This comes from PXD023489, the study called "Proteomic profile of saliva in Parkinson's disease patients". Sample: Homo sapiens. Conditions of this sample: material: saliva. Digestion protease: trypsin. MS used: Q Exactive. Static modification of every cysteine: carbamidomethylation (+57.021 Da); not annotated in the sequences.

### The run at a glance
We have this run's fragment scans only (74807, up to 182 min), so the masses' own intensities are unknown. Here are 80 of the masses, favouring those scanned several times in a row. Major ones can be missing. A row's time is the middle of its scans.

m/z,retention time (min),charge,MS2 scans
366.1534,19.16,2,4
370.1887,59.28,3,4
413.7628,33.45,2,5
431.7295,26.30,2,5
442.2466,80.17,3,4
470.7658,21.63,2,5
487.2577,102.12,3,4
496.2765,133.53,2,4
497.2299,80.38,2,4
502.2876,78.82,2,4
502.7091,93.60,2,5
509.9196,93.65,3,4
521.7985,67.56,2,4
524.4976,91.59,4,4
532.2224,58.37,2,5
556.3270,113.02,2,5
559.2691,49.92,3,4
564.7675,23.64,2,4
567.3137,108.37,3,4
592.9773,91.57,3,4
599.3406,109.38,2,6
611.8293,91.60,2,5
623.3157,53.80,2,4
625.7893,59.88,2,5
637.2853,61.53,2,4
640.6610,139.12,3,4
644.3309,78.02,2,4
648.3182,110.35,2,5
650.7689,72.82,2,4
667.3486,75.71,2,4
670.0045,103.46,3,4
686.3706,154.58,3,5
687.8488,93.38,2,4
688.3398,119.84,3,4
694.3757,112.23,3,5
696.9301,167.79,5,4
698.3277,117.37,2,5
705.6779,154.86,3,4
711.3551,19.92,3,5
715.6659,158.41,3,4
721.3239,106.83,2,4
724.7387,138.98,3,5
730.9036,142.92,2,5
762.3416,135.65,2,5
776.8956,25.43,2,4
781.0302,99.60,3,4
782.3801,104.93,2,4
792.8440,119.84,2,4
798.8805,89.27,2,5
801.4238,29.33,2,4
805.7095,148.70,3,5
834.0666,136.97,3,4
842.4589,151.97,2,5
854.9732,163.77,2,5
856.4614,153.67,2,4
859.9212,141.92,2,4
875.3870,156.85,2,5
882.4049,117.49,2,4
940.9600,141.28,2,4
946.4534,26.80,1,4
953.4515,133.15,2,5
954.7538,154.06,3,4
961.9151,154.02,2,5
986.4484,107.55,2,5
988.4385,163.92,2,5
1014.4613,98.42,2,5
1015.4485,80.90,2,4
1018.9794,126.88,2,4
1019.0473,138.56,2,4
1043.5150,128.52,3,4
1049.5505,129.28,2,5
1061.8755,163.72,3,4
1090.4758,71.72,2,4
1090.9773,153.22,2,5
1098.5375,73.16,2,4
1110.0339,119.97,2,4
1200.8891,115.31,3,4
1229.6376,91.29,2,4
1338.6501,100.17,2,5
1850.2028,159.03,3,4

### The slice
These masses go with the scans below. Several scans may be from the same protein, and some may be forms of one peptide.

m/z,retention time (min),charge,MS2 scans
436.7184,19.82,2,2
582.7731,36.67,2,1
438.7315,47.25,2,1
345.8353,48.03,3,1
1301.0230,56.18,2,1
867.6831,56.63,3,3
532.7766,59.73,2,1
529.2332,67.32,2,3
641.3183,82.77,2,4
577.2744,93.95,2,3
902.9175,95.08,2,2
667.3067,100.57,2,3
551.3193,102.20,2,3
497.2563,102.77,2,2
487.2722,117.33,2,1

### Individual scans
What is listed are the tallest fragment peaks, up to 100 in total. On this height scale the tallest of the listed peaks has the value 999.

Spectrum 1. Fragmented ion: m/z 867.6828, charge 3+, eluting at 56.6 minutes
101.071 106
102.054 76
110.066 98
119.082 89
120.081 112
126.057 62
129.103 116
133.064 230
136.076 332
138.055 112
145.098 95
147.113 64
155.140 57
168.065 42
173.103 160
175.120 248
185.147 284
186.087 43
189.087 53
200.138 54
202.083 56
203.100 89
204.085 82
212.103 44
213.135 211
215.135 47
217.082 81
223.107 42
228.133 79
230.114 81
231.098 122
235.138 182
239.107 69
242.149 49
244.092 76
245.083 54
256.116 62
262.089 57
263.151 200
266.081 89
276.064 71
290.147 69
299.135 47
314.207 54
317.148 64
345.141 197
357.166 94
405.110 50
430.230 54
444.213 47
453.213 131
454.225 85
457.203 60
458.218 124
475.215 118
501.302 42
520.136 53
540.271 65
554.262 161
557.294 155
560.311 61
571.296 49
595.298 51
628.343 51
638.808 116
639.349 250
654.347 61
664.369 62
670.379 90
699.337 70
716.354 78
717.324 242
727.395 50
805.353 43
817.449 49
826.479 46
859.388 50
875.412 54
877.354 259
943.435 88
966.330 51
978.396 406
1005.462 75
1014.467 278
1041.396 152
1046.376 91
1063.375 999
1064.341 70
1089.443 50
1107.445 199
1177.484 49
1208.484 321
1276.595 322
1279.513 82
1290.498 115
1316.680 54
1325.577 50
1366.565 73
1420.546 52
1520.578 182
Suggested sequence: TATQSNICDEDSATETCYTYDR (secure, 99%)
Protein: Immunoglobulin J chain (JCHAIN, P01591)
Labelled peaks: {"y1": 175.120, "y2": 290.147, "y3": 453.213, "y4": 554.262, "y5": 717.324, "y6": 877.354, "y7": 978.396, "y8": 1107.445, "y9": 1208.484, "y10": 1279.513, "y11": 1366.565, "b7": 716.354, "y8-H2O": 1089.443, "b7-NH3": 699.337, "a2": 145.098, "int. TQS-H2O": 299.135, "int. TQS": 317.148, "int. CDE": 405.110, "int. CDED": 520.136, "Imm-Q": 101.071, "Imm-E": 102.054, "Imm-Y": 136.076}

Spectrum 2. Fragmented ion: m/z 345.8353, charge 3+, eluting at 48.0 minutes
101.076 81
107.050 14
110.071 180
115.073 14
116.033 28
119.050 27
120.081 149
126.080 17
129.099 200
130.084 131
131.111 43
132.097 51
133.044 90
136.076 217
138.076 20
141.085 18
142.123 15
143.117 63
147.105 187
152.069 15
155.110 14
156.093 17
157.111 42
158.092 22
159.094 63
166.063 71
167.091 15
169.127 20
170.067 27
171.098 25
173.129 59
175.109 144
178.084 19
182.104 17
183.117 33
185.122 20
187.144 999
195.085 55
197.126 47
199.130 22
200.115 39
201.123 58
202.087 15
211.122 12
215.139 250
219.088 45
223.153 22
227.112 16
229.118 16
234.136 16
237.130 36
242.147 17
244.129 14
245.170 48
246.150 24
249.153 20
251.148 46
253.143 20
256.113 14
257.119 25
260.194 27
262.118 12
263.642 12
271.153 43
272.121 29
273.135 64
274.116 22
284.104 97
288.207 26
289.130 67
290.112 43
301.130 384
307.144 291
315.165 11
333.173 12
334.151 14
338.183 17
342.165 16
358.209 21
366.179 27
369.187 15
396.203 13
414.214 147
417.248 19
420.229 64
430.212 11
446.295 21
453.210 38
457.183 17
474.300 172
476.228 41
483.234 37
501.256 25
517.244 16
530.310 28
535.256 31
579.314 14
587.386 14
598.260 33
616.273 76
Suggested sequence: YHLSDLCK (secure, 98%)
Protein: Immunoglobulin J chain (JCHAIN, P01591)
Labelled peaks: {"y2": 307.144, "y3": 420.229, "y4": 535.256, "b2": 301.130, "b3": 414.214, "b5": 616.273, "y1-NH3": 130.084, "y4-H2O": 517.244, "b3-H2O": 396.203, "b4-H2O": 483.234, "b5-H2O": 598.260, "a2": 273.135, "int. HLS": 338.183, "int. HLSD": 453.210, "Imm-H": 110.071, "Imm-C(cam)": 133.044, "Imm-Y": 136.076}

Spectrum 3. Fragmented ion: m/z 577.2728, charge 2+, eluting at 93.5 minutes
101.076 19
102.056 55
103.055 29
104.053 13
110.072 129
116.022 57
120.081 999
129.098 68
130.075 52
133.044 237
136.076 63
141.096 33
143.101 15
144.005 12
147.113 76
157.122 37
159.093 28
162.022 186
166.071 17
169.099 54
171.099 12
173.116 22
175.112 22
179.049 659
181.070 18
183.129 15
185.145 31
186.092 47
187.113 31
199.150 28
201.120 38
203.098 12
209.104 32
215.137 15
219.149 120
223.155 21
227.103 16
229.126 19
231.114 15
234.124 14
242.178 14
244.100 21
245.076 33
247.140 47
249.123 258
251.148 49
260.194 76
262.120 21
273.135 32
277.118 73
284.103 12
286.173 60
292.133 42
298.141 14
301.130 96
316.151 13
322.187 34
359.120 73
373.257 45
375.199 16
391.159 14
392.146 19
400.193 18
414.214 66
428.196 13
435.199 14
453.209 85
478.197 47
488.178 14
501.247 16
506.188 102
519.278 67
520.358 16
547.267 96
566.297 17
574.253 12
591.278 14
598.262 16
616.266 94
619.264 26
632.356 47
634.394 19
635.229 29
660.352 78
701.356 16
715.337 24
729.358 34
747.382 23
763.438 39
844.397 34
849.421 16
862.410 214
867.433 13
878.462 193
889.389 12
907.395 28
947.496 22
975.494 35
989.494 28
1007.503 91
Suggested sequence: FVYHLSDLC (secure, 99%)
Protein: Immunoglobulin J chain (JCHAIN, P01591)
Labelled peaks: {"y1": 179.049, "y2": 292.133, "y7": 907.395, "b4": 547.267, "b5": 660.352, "b6": 747.382, "b7": 862.410, "b8": 975.494, "y7-H2O": 889.389, "b7-H2O": 844.397, "a2": 219.149, "a5": 632.356, "a8": 947.496, "int. YH-CO": 273.135, "int. LSD-H2O": 298.141, "int. YH": 301.130, "int. LSD": 316.151, "int. YHL": 414.214, "int. HLSD": 453.209, "int. YHLS": 501.247, "Imm-H": 110.072, "Imm-F": 120.081, "Imm-C(cam)": 133.044, "Imm-Y": 136.076}

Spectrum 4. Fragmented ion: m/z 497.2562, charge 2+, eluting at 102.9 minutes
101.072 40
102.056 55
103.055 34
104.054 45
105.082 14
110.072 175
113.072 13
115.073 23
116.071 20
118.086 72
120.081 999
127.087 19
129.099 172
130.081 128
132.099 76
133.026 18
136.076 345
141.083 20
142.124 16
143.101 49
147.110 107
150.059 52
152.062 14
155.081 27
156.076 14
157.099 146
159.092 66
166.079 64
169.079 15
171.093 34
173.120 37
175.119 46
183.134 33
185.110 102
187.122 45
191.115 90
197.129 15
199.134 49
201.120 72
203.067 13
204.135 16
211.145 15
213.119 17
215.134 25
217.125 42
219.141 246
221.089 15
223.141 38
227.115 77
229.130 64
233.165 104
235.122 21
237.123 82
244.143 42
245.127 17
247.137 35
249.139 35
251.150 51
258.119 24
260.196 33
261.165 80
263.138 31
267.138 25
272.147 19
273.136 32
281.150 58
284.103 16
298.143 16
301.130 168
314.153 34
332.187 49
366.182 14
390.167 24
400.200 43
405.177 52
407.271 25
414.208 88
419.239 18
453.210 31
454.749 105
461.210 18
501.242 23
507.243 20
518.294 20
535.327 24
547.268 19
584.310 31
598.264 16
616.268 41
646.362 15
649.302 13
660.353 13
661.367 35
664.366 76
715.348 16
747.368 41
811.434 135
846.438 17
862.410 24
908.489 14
Against scan 3, this peptide measures about 160.03 Da lighter. The peaks in common include that scan's b4, b5 and b7.
Suggested sequence: FVYHLSDL (probable, 85%)
Protein: Immunoglobulin J chain (JCHAIN, P01591)
Labelled peaks: {"y5": 584.310, "y7": 846.438, "b4": 547.268, "b5": 660.353, "b7": 862.410, "int. VYH": 400.200, "int. HLSD": 453.210, "Imm-H": 110.072, "Imm-F": 120.081, "Imm-Y": 136.076}

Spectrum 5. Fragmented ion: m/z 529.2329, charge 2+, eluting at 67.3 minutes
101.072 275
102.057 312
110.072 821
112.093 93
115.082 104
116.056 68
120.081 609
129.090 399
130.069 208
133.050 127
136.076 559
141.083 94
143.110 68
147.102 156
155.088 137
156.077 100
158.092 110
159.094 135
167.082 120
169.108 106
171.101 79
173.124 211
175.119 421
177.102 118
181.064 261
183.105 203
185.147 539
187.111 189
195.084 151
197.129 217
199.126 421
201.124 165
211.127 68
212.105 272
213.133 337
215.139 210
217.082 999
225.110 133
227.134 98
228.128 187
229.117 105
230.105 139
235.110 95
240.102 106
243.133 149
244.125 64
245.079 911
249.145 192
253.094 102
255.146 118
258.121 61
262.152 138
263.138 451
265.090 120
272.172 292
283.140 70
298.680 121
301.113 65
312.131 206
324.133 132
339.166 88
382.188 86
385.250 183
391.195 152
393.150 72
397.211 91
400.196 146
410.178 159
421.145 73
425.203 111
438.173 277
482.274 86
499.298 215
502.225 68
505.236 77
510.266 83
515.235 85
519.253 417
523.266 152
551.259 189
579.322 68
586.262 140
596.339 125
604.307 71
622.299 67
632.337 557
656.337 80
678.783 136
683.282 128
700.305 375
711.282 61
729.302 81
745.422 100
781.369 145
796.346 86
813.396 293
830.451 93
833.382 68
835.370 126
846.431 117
Suggested sequence: DELNADHPF (secure, 99%)
Protein: Serpin B5 (SERPINB5, P36952)
Labelled peaks: {"y2": 263.138, "y3": 400.196, "y4": 515.235, "y5": 586.262, "y6": 700.305, "y7": 813.396, "b2": 245.079, "y3-H2O": 382.188, "y6-NH3": 683.282, "b8-NH3++": 438.173, "a2": 217.082, "int. NAD": 301.113, "int. ADH": 324.133, "Imm-E": 102.057, "Imm-H": 110.072, "Imm-F": 120.081}

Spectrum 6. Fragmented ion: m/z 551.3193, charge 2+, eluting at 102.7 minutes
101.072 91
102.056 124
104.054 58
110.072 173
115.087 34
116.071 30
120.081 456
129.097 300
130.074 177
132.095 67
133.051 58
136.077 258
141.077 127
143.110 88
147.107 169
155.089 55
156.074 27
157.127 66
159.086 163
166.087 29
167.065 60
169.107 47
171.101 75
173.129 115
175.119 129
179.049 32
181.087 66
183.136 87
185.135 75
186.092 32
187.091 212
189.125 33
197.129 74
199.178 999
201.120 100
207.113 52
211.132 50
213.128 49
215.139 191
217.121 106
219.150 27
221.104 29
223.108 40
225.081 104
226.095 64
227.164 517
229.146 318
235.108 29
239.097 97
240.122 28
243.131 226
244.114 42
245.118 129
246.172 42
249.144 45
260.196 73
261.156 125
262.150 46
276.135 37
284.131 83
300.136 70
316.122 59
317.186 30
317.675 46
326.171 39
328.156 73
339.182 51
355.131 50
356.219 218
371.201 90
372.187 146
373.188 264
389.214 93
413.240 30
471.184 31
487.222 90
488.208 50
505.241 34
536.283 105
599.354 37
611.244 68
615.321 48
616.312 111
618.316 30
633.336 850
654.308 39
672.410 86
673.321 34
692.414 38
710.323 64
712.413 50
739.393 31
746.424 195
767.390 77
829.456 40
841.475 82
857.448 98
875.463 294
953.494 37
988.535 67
Suggested sequence: IIELPFQNK (secure, 99%)
Protein: Serpin B5 (SERPINB5, P36952)
Labelled peaks: {"y2": 261.156, "y3": 389.214, "y4": 536.283, "y5": 633.336, "y6": 746.424, "y7": 875.463, "b3": 356.219, "b7": 841.475, "y3-H2O": 371.201, "y3-NH3": 372.187, "y5-NH3": 616.312, "y7-H2O": 857.448, "a2": 199.178, "int. PFQ": 373.188, "Imm-Q": 101.072, "Imm-E": 102.056, "Imm-F": 120.081}

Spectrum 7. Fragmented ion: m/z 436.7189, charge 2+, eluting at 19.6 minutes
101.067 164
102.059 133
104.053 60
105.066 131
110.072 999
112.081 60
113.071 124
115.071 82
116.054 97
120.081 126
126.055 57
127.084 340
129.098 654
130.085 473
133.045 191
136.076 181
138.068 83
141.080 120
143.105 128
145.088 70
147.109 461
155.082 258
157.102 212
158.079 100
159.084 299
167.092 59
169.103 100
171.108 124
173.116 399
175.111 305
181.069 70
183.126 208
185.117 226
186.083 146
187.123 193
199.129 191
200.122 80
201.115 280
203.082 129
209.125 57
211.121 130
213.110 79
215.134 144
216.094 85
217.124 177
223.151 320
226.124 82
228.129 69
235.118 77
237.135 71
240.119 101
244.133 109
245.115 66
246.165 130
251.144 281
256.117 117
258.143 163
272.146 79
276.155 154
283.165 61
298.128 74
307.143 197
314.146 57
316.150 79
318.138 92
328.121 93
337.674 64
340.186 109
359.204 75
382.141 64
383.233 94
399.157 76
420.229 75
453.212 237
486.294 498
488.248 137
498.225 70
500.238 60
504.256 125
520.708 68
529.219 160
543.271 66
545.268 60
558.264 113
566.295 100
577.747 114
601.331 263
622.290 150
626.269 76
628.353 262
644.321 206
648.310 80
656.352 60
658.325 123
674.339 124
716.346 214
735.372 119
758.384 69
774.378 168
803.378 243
Suggested sequence: HLSDLCK (uncertain, 40%)
Protein: Immunoglobulin J chain (JCHAIN, P01591), if the peptide is right
Labelled peaks: {"y2": 307.143, "y3": 420.229, "y5": 622.290, "y6": 735.372, "b4": 453.212, "b5": 566.295, "y1-NH3": 130.085, "Imm-H": 110.072, "Imm-C(cam)": 133.045}

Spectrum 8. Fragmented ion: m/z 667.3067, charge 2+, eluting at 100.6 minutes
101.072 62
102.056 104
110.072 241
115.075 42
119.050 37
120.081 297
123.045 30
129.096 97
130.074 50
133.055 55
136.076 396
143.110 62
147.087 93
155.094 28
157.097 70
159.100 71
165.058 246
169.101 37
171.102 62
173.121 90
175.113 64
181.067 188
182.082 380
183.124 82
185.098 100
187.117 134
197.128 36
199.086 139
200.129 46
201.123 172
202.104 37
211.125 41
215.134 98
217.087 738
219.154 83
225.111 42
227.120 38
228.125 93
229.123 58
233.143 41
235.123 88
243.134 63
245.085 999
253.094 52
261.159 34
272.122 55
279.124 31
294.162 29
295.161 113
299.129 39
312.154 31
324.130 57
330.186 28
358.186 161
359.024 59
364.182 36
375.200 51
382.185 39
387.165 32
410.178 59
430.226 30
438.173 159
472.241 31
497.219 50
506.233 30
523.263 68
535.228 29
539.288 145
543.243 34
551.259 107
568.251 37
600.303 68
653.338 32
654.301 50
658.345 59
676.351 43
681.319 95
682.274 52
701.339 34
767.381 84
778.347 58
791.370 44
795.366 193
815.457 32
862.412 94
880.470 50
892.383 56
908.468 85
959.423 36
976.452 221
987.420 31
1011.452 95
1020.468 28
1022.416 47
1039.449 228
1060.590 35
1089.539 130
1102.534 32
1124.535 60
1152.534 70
Relative to scan 5, the neutral mass is about 276.15 Da heavier. Moved by the same mass: that scan's y2 to 539.288 (y4 here), y3 to 676.351 (y5 here), y4 to 791.370 (y6 here), y5 to 862.412 (y7 here), y6 to 976.452 (y8 here).
Suggested sequence: DELNADHPFIY (secure, 99%)
Protein: Serpin B5 (SERPINB5, P36952)
Labelled peaks: {"y1": 182.082, "y4": 539.288, "y5": 676.351, "y6": 791.370, "y7": 862.412, "y8": 976.452, "y9": 1089.539, "b5": 543.243, "b8": 892.383, "b9": 1039.449, "b10": 1152.534, "y8-NH3": 959.423, "b9-NH3": 1022.416, "a9": 1011.452, "a10": 1124.535, "int. ADH": 324.130, "int. HPF": 382.185, "int. NADH": 438.173, "int. DHPF": 497.219, "Imm-E": 102.056, "Imm-H": 110.072, "Imm-F": 120.081, "Imm-Y": 136.076}

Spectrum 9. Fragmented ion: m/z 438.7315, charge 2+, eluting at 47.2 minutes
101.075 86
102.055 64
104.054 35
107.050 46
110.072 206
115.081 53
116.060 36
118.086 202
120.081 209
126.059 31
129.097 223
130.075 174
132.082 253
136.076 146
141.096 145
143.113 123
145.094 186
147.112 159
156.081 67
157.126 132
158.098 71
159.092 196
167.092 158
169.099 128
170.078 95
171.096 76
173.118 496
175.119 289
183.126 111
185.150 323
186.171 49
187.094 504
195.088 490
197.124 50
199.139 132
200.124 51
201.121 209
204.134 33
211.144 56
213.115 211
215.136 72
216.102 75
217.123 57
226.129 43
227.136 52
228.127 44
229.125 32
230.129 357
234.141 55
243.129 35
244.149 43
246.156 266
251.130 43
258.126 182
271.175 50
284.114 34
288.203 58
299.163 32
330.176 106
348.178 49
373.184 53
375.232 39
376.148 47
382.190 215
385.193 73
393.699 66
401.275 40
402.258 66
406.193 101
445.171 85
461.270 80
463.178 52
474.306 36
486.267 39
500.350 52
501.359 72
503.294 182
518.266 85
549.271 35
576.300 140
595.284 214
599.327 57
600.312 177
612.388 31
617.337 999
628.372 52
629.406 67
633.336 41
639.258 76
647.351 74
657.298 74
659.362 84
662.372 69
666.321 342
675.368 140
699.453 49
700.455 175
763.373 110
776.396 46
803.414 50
Suggested sequence: LPASFDAR (favoured, 70%)
Protein: Cathepsin B (CTSB, P07858), if the peptide is right
Labelled peaks: {"y1": 175.119, "y2": 246.156, "y5": 595.284, "y6": 666.321, "y7": 763.373, "y7++": 382.190, "b2": 211.144, "y7-H2O++": 373.184, "Imm-F": 120.081}

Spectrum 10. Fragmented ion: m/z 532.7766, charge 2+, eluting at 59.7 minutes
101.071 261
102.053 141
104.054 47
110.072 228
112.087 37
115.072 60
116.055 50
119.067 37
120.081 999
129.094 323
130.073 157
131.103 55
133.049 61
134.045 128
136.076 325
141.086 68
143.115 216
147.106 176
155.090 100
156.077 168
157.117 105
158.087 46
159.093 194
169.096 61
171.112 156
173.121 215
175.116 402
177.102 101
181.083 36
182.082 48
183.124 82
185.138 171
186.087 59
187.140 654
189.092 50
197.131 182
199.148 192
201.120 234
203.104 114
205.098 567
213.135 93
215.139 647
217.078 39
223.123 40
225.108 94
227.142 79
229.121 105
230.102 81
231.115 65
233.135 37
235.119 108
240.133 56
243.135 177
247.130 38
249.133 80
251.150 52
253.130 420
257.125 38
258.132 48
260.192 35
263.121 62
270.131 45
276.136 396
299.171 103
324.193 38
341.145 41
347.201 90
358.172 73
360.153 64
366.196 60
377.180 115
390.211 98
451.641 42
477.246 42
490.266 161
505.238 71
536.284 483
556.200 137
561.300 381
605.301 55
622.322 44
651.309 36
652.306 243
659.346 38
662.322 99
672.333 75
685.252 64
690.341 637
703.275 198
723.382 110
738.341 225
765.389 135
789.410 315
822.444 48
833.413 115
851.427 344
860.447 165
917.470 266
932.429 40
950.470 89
Suggested sequence: FGAVEAISDR (probable, 90%)
Protein: Cathepsin B (CTSB, P07858)
Labelled peaks: {"y1": 175.116, "y3": 377.180, "y4": 490.266, "y5": 561.300, "y6": 690.341, "y7": 789.410, "y8": 860.447, "y9": 917.470, "b2": 205.098, "b3": 276.136, "y3-NH3": 360.153, "y6-H2O": 672.333, "a2": 177.102, "Imm-R-NH3": 112.087, "Imm-F": 120.081}

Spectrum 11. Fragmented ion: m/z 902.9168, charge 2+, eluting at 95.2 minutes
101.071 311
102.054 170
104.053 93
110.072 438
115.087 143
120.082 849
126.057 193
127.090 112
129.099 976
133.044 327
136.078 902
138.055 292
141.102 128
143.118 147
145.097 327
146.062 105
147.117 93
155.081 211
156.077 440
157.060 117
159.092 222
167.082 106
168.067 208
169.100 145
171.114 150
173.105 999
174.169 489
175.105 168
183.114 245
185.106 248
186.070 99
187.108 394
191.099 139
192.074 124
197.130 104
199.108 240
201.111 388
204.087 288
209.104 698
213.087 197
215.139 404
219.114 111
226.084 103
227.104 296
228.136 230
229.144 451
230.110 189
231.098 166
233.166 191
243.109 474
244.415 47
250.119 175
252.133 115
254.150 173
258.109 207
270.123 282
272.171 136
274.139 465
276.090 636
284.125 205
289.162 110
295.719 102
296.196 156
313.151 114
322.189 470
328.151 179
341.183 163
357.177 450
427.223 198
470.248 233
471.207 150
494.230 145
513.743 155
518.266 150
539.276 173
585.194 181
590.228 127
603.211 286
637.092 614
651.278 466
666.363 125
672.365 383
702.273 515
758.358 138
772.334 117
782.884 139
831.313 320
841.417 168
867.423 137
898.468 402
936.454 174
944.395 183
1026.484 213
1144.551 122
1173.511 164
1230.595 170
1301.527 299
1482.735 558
Suggested sequence: CDPTEVELDNQIVTAT (favoured, 80%)
Protein: Immunoglobulin J chain (JCHAIN, P01591), if the peptide is right
Labelled peaks: {"y2": 191.099, "b5": 603.211, "b6": 702.273, "b7": 831.313, "b8": 944.395, "b11": 1301.527, "y1-H2O": 102.054, "y3-H2O": 274.139, "b5-H2O": 585.194, "a1": 133.044, "Imm-Q": 101.071}

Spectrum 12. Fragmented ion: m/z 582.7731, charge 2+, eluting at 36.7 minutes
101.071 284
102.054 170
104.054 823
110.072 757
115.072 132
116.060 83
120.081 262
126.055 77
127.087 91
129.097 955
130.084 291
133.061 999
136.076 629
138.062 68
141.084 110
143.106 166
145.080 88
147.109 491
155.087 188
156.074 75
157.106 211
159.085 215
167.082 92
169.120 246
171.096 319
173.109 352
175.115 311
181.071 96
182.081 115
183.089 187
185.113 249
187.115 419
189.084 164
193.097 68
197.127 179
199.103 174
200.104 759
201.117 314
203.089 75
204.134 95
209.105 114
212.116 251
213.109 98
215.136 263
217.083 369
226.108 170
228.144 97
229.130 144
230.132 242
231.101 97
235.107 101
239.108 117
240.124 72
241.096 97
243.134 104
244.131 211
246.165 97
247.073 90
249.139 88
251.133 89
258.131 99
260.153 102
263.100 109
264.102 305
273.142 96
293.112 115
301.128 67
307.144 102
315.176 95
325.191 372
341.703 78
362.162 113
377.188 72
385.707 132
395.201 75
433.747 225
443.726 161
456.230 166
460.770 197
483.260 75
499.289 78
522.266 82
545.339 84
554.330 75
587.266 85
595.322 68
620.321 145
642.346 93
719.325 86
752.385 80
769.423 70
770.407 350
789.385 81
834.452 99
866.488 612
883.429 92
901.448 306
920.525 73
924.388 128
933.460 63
Suggested sequence: TDTKPVQMMN (secure, 99%)
Protein: Serpin B5 (SERPINB5, P36952)
Labelled peaks: {"y1": 133.061, "y2": 264.102, "y6": 719.325, "b2": 217.083, "b6": 642.346, "b7": 770.407, "b7++": 385.707, "b8": 901.448, "y2-NH3": 247.073, "b8-H2O": 883.429, "int. PVQM": 456.230, "int. PVQMM": 587.266, "Imm-Q": 101.071, "Imm-M": 104.054}

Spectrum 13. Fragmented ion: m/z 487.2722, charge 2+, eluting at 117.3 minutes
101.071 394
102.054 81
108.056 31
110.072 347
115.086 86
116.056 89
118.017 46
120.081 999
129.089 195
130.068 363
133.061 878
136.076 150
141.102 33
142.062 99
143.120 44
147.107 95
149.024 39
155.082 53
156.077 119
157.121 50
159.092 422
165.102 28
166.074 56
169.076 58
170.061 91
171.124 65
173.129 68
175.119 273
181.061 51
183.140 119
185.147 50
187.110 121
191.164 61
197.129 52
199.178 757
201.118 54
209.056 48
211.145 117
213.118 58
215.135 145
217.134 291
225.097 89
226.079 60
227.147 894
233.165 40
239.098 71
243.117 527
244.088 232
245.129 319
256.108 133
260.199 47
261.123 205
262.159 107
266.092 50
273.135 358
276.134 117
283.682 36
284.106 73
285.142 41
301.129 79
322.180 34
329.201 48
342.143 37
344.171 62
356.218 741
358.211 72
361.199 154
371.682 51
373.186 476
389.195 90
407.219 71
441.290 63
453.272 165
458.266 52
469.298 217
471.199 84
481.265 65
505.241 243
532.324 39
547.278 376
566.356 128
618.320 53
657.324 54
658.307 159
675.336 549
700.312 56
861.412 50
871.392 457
Against scan 6, this peptide measures about 128.09 Da lighter. Recurring here: scan 6's b3. Shifted by that mass: that scan's y2 to 133.061 (y1 here), y3 to 261.123 (y2 here), y5 to 505.241 (y4 here), y6 to 618.320 (y5 here).
Suggested sequence: IIELPFQN (probable, 95%)
Protein: Serpin B5 (SERPINB5, P36952)
Labelled peaks: {"y1": 133.061, "y2": 261.123, "y4": 505.241, "y5": 618.320, "b3": 356.218, "b4": 469.298, "b5": 566.356, "a2": 199.178, "int. LPF": 358.211, "int. PFQ": 373.186, "int. IELP": 453.272, "Imm-Q": 101.071, "Imm-E": 102.054, "Imm-F": 120.081}

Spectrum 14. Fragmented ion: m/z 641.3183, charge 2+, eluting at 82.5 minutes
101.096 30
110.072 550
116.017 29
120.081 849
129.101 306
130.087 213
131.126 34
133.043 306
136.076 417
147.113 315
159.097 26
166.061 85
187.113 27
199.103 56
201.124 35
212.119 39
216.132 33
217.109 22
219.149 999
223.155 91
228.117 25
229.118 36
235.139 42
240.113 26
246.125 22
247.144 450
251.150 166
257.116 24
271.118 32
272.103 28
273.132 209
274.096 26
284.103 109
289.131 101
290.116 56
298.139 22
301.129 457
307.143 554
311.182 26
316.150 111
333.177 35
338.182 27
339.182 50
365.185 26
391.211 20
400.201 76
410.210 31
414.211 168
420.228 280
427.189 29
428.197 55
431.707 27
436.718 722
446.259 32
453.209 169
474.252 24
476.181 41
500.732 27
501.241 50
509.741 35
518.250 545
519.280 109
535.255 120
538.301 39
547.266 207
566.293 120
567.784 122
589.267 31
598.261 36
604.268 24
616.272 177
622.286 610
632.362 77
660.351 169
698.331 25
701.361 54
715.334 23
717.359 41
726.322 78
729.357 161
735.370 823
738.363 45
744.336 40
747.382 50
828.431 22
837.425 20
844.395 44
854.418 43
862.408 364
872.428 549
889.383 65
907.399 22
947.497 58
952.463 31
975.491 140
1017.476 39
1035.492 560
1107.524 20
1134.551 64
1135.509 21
Compared with scan 3, the neutral mass is about 128.09 Da heavier. The peaks in common include scan 3's b4, b5, b6, b7 and b8. Moved by the same mass: scan 3's y1 to 307.143 (y2 here), y2 to 420.228 (y3 here), y7 to 1035.492 (y8 here).
Suggested sequence: FVYHLSDLCK (secure, 99%)
Protein: Immunoglobulin J chain (JCHAIN, P01591)
Labelled peaks: {"y1": 147.113, "y2": 307.143, "y3": 420.228, "y4": 535.255, "y5": 622.286, "y6": 735.370, "y7": 872.428, "y7++": 436.718, "y8": 1035.492, "y8++": 518.250, "y9": 1134.551, "y9++": 567.784, "b2": 247.144, "b3": 410.210, "b4": 547.266, "b5": 660.351, "b6": 747.382, "b7": 862.408, "b7++": 431.707, "b8": 975.491, "y1-H2O": 129.101, "y1-NH3": 130.087, "y2-H2O": 289.131, "y2-NH3": 290.116, "y6-H2O": 717.359, "y7-H2O": 854.418, "y8-H2O": 1017.476, "y8-NH3++": 509.741, "b7-H2O": 844.395, "a2": 219.149, "a8": 947.497, "int. LS": 201.124, "int. HL-CO": 223.155, "int. DL": 229.118, "int. HL": 251.150, "int. YH-CO": 273.132, "int. LSD-H2O": 298.139, "int. YH": 301.129, "int. LSD": 316.150, "int. HLS": 338.182, "int. VYH": 400.201, "int. YHL": 414.211, "int. HLSD": 453.209, "int. SDLC": 476.181, "Imm-H": 110.072, "Imm-F": 120.081, "Imm-C(cam)": 133.043, "Imm-Y": 136.076}

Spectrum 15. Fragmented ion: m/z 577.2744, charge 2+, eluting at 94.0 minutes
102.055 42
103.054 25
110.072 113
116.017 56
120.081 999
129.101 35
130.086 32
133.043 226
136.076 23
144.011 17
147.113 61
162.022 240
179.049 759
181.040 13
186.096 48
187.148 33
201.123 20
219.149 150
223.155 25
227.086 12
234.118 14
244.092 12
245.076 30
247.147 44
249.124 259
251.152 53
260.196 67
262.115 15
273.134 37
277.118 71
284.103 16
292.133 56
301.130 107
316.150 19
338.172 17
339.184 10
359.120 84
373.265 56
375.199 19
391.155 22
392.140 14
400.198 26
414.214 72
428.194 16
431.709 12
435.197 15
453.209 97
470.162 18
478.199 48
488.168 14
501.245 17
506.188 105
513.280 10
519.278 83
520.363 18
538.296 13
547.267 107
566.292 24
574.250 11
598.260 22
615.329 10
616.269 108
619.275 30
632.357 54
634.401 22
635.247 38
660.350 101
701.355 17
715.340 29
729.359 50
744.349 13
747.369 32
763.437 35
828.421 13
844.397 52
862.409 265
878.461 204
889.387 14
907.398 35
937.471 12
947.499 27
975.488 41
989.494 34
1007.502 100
The same precursor as scan 3. Shared peaks include scan 3's b4, b5, b7, b8, y1, y2 and y7.
Suggested sequence: FVYHLSDLC (probable, 90%)
Protein: Immunoglobulin J chain (JCHAIN, P01591)
Labelled peaks: {"y1": 179.049, "y2": 292.133, "y7": 907.398, "b2": 247.147, "b4": 547.267, "b5": 660.350, "b7": 862.409, "b7++": 431.709, "b8": 975.488, "y7-H2O": 889.387, "b7-H2O": 844.397, "a2": 219.149, "a5": 632.357, "a8": 947.499, "int. LS": 201.123, "int. HL-CO": 223.155, "int. HL": 251.152, "int. YH-CO": 273.134, "int. YH": 301.130, "int. LSD": 316.150, "int. VYH": 400.198, "int. YHL": 414.214, "int. HLSD": 453.209, "int. YHLS": 501.245, "int. VYHL": 513.280, "Imm-H": 110.072, "Imm-F": 120.081, "Imm-C(cam)": 133.043, "Imm-Y": 136.076}

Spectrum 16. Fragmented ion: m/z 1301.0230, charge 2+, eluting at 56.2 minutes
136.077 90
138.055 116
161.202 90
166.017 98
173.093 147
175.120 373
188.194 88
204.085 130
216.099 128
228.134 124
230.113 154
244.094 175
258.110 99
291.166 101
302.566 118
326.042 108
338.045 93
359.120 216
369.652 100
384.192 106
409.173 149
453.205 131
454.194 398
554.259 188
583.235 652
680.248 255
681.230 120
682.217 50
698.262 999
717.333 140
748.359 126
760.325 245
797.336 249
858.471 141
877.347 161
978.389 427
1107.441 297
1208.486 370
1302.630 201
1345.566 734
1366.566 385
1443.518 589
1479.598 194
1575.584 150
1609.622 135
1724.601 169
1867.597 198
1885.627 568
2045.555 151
The same neutral mass as scan 1, at another charge and at about the same time. Shared peaks include scan 1's y3, y4, y5, y6, y7, y8, y9 and y11.
Suggested sequence: TATQSNICDEDSATETCYTYDR (probable, 90%)
Protein: Immunoglobulin J chain (JCHAIN, P01591)
Labelled peaks: {"y1": 175.120, "y3": 453.205, "y4": 554.259, "y5": 717.333, "y6": 877.347, "y7": 978.389, "y8": 1107.441, "y9": 1208.486, "y11": 1366.566, "b2": 173.093, "b4-H2O": 384.192, "Imm-Y": 136.077}

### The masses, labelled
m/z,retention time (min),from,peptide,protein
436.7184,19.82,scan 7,HLSDLCK (only a guess),"JCHAIN, if the peptide is right"
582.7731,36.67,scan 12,TDTKPVQMMN,SERPINB5
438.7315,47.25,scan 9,LPASFDAR (uncertain),"CTSB, if the peptide is right"
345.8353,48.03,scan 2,YHLSDLCK,JCHAIN
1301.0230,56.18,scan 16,TATQSNICDEDSATETCYTYDR,JCHAIN
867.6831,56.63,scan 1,TATQSNICDEDSATETCYTYDR,JCHAIN
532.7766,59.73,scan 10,FGAVEAISDR,CTSB
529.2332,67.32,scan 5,DELNADHPF,SERPINB5
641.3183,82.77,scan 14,FVYHLSDLCK,JCHAIN
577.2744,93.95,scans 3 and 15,FVYHLSDLC,JCHAIN
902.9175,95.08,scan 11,CDPTEVELDNQIVTAT (uncertain),"JCHAIN, if the peptide is right"
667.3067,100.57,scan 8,DELNADHPFIY,SERPINB5
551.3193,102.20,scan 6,IIELPFQNK,SERPINB5
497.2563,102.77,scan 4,FVYHLSDL,JCHAIN
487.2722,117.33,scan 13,IIELPFQN,SERPINB5

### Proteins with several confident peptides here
- Scans 1, 2, 3, 4, 14, 15 and 16: 5 peptides of Immunoglobulin J chain (JCHAIN, P01591). These scans cover residues 83-92 and 107-128 of its 159 residues. Scans 7 and 11 may belong here too.
- Scans 5, 6, 8, 12 and 13: 5 peptides of Serpin B5 (SERPINB5, P36952). These scans cover residues 190-199, 216-224 and 346-356 of its 375 residues.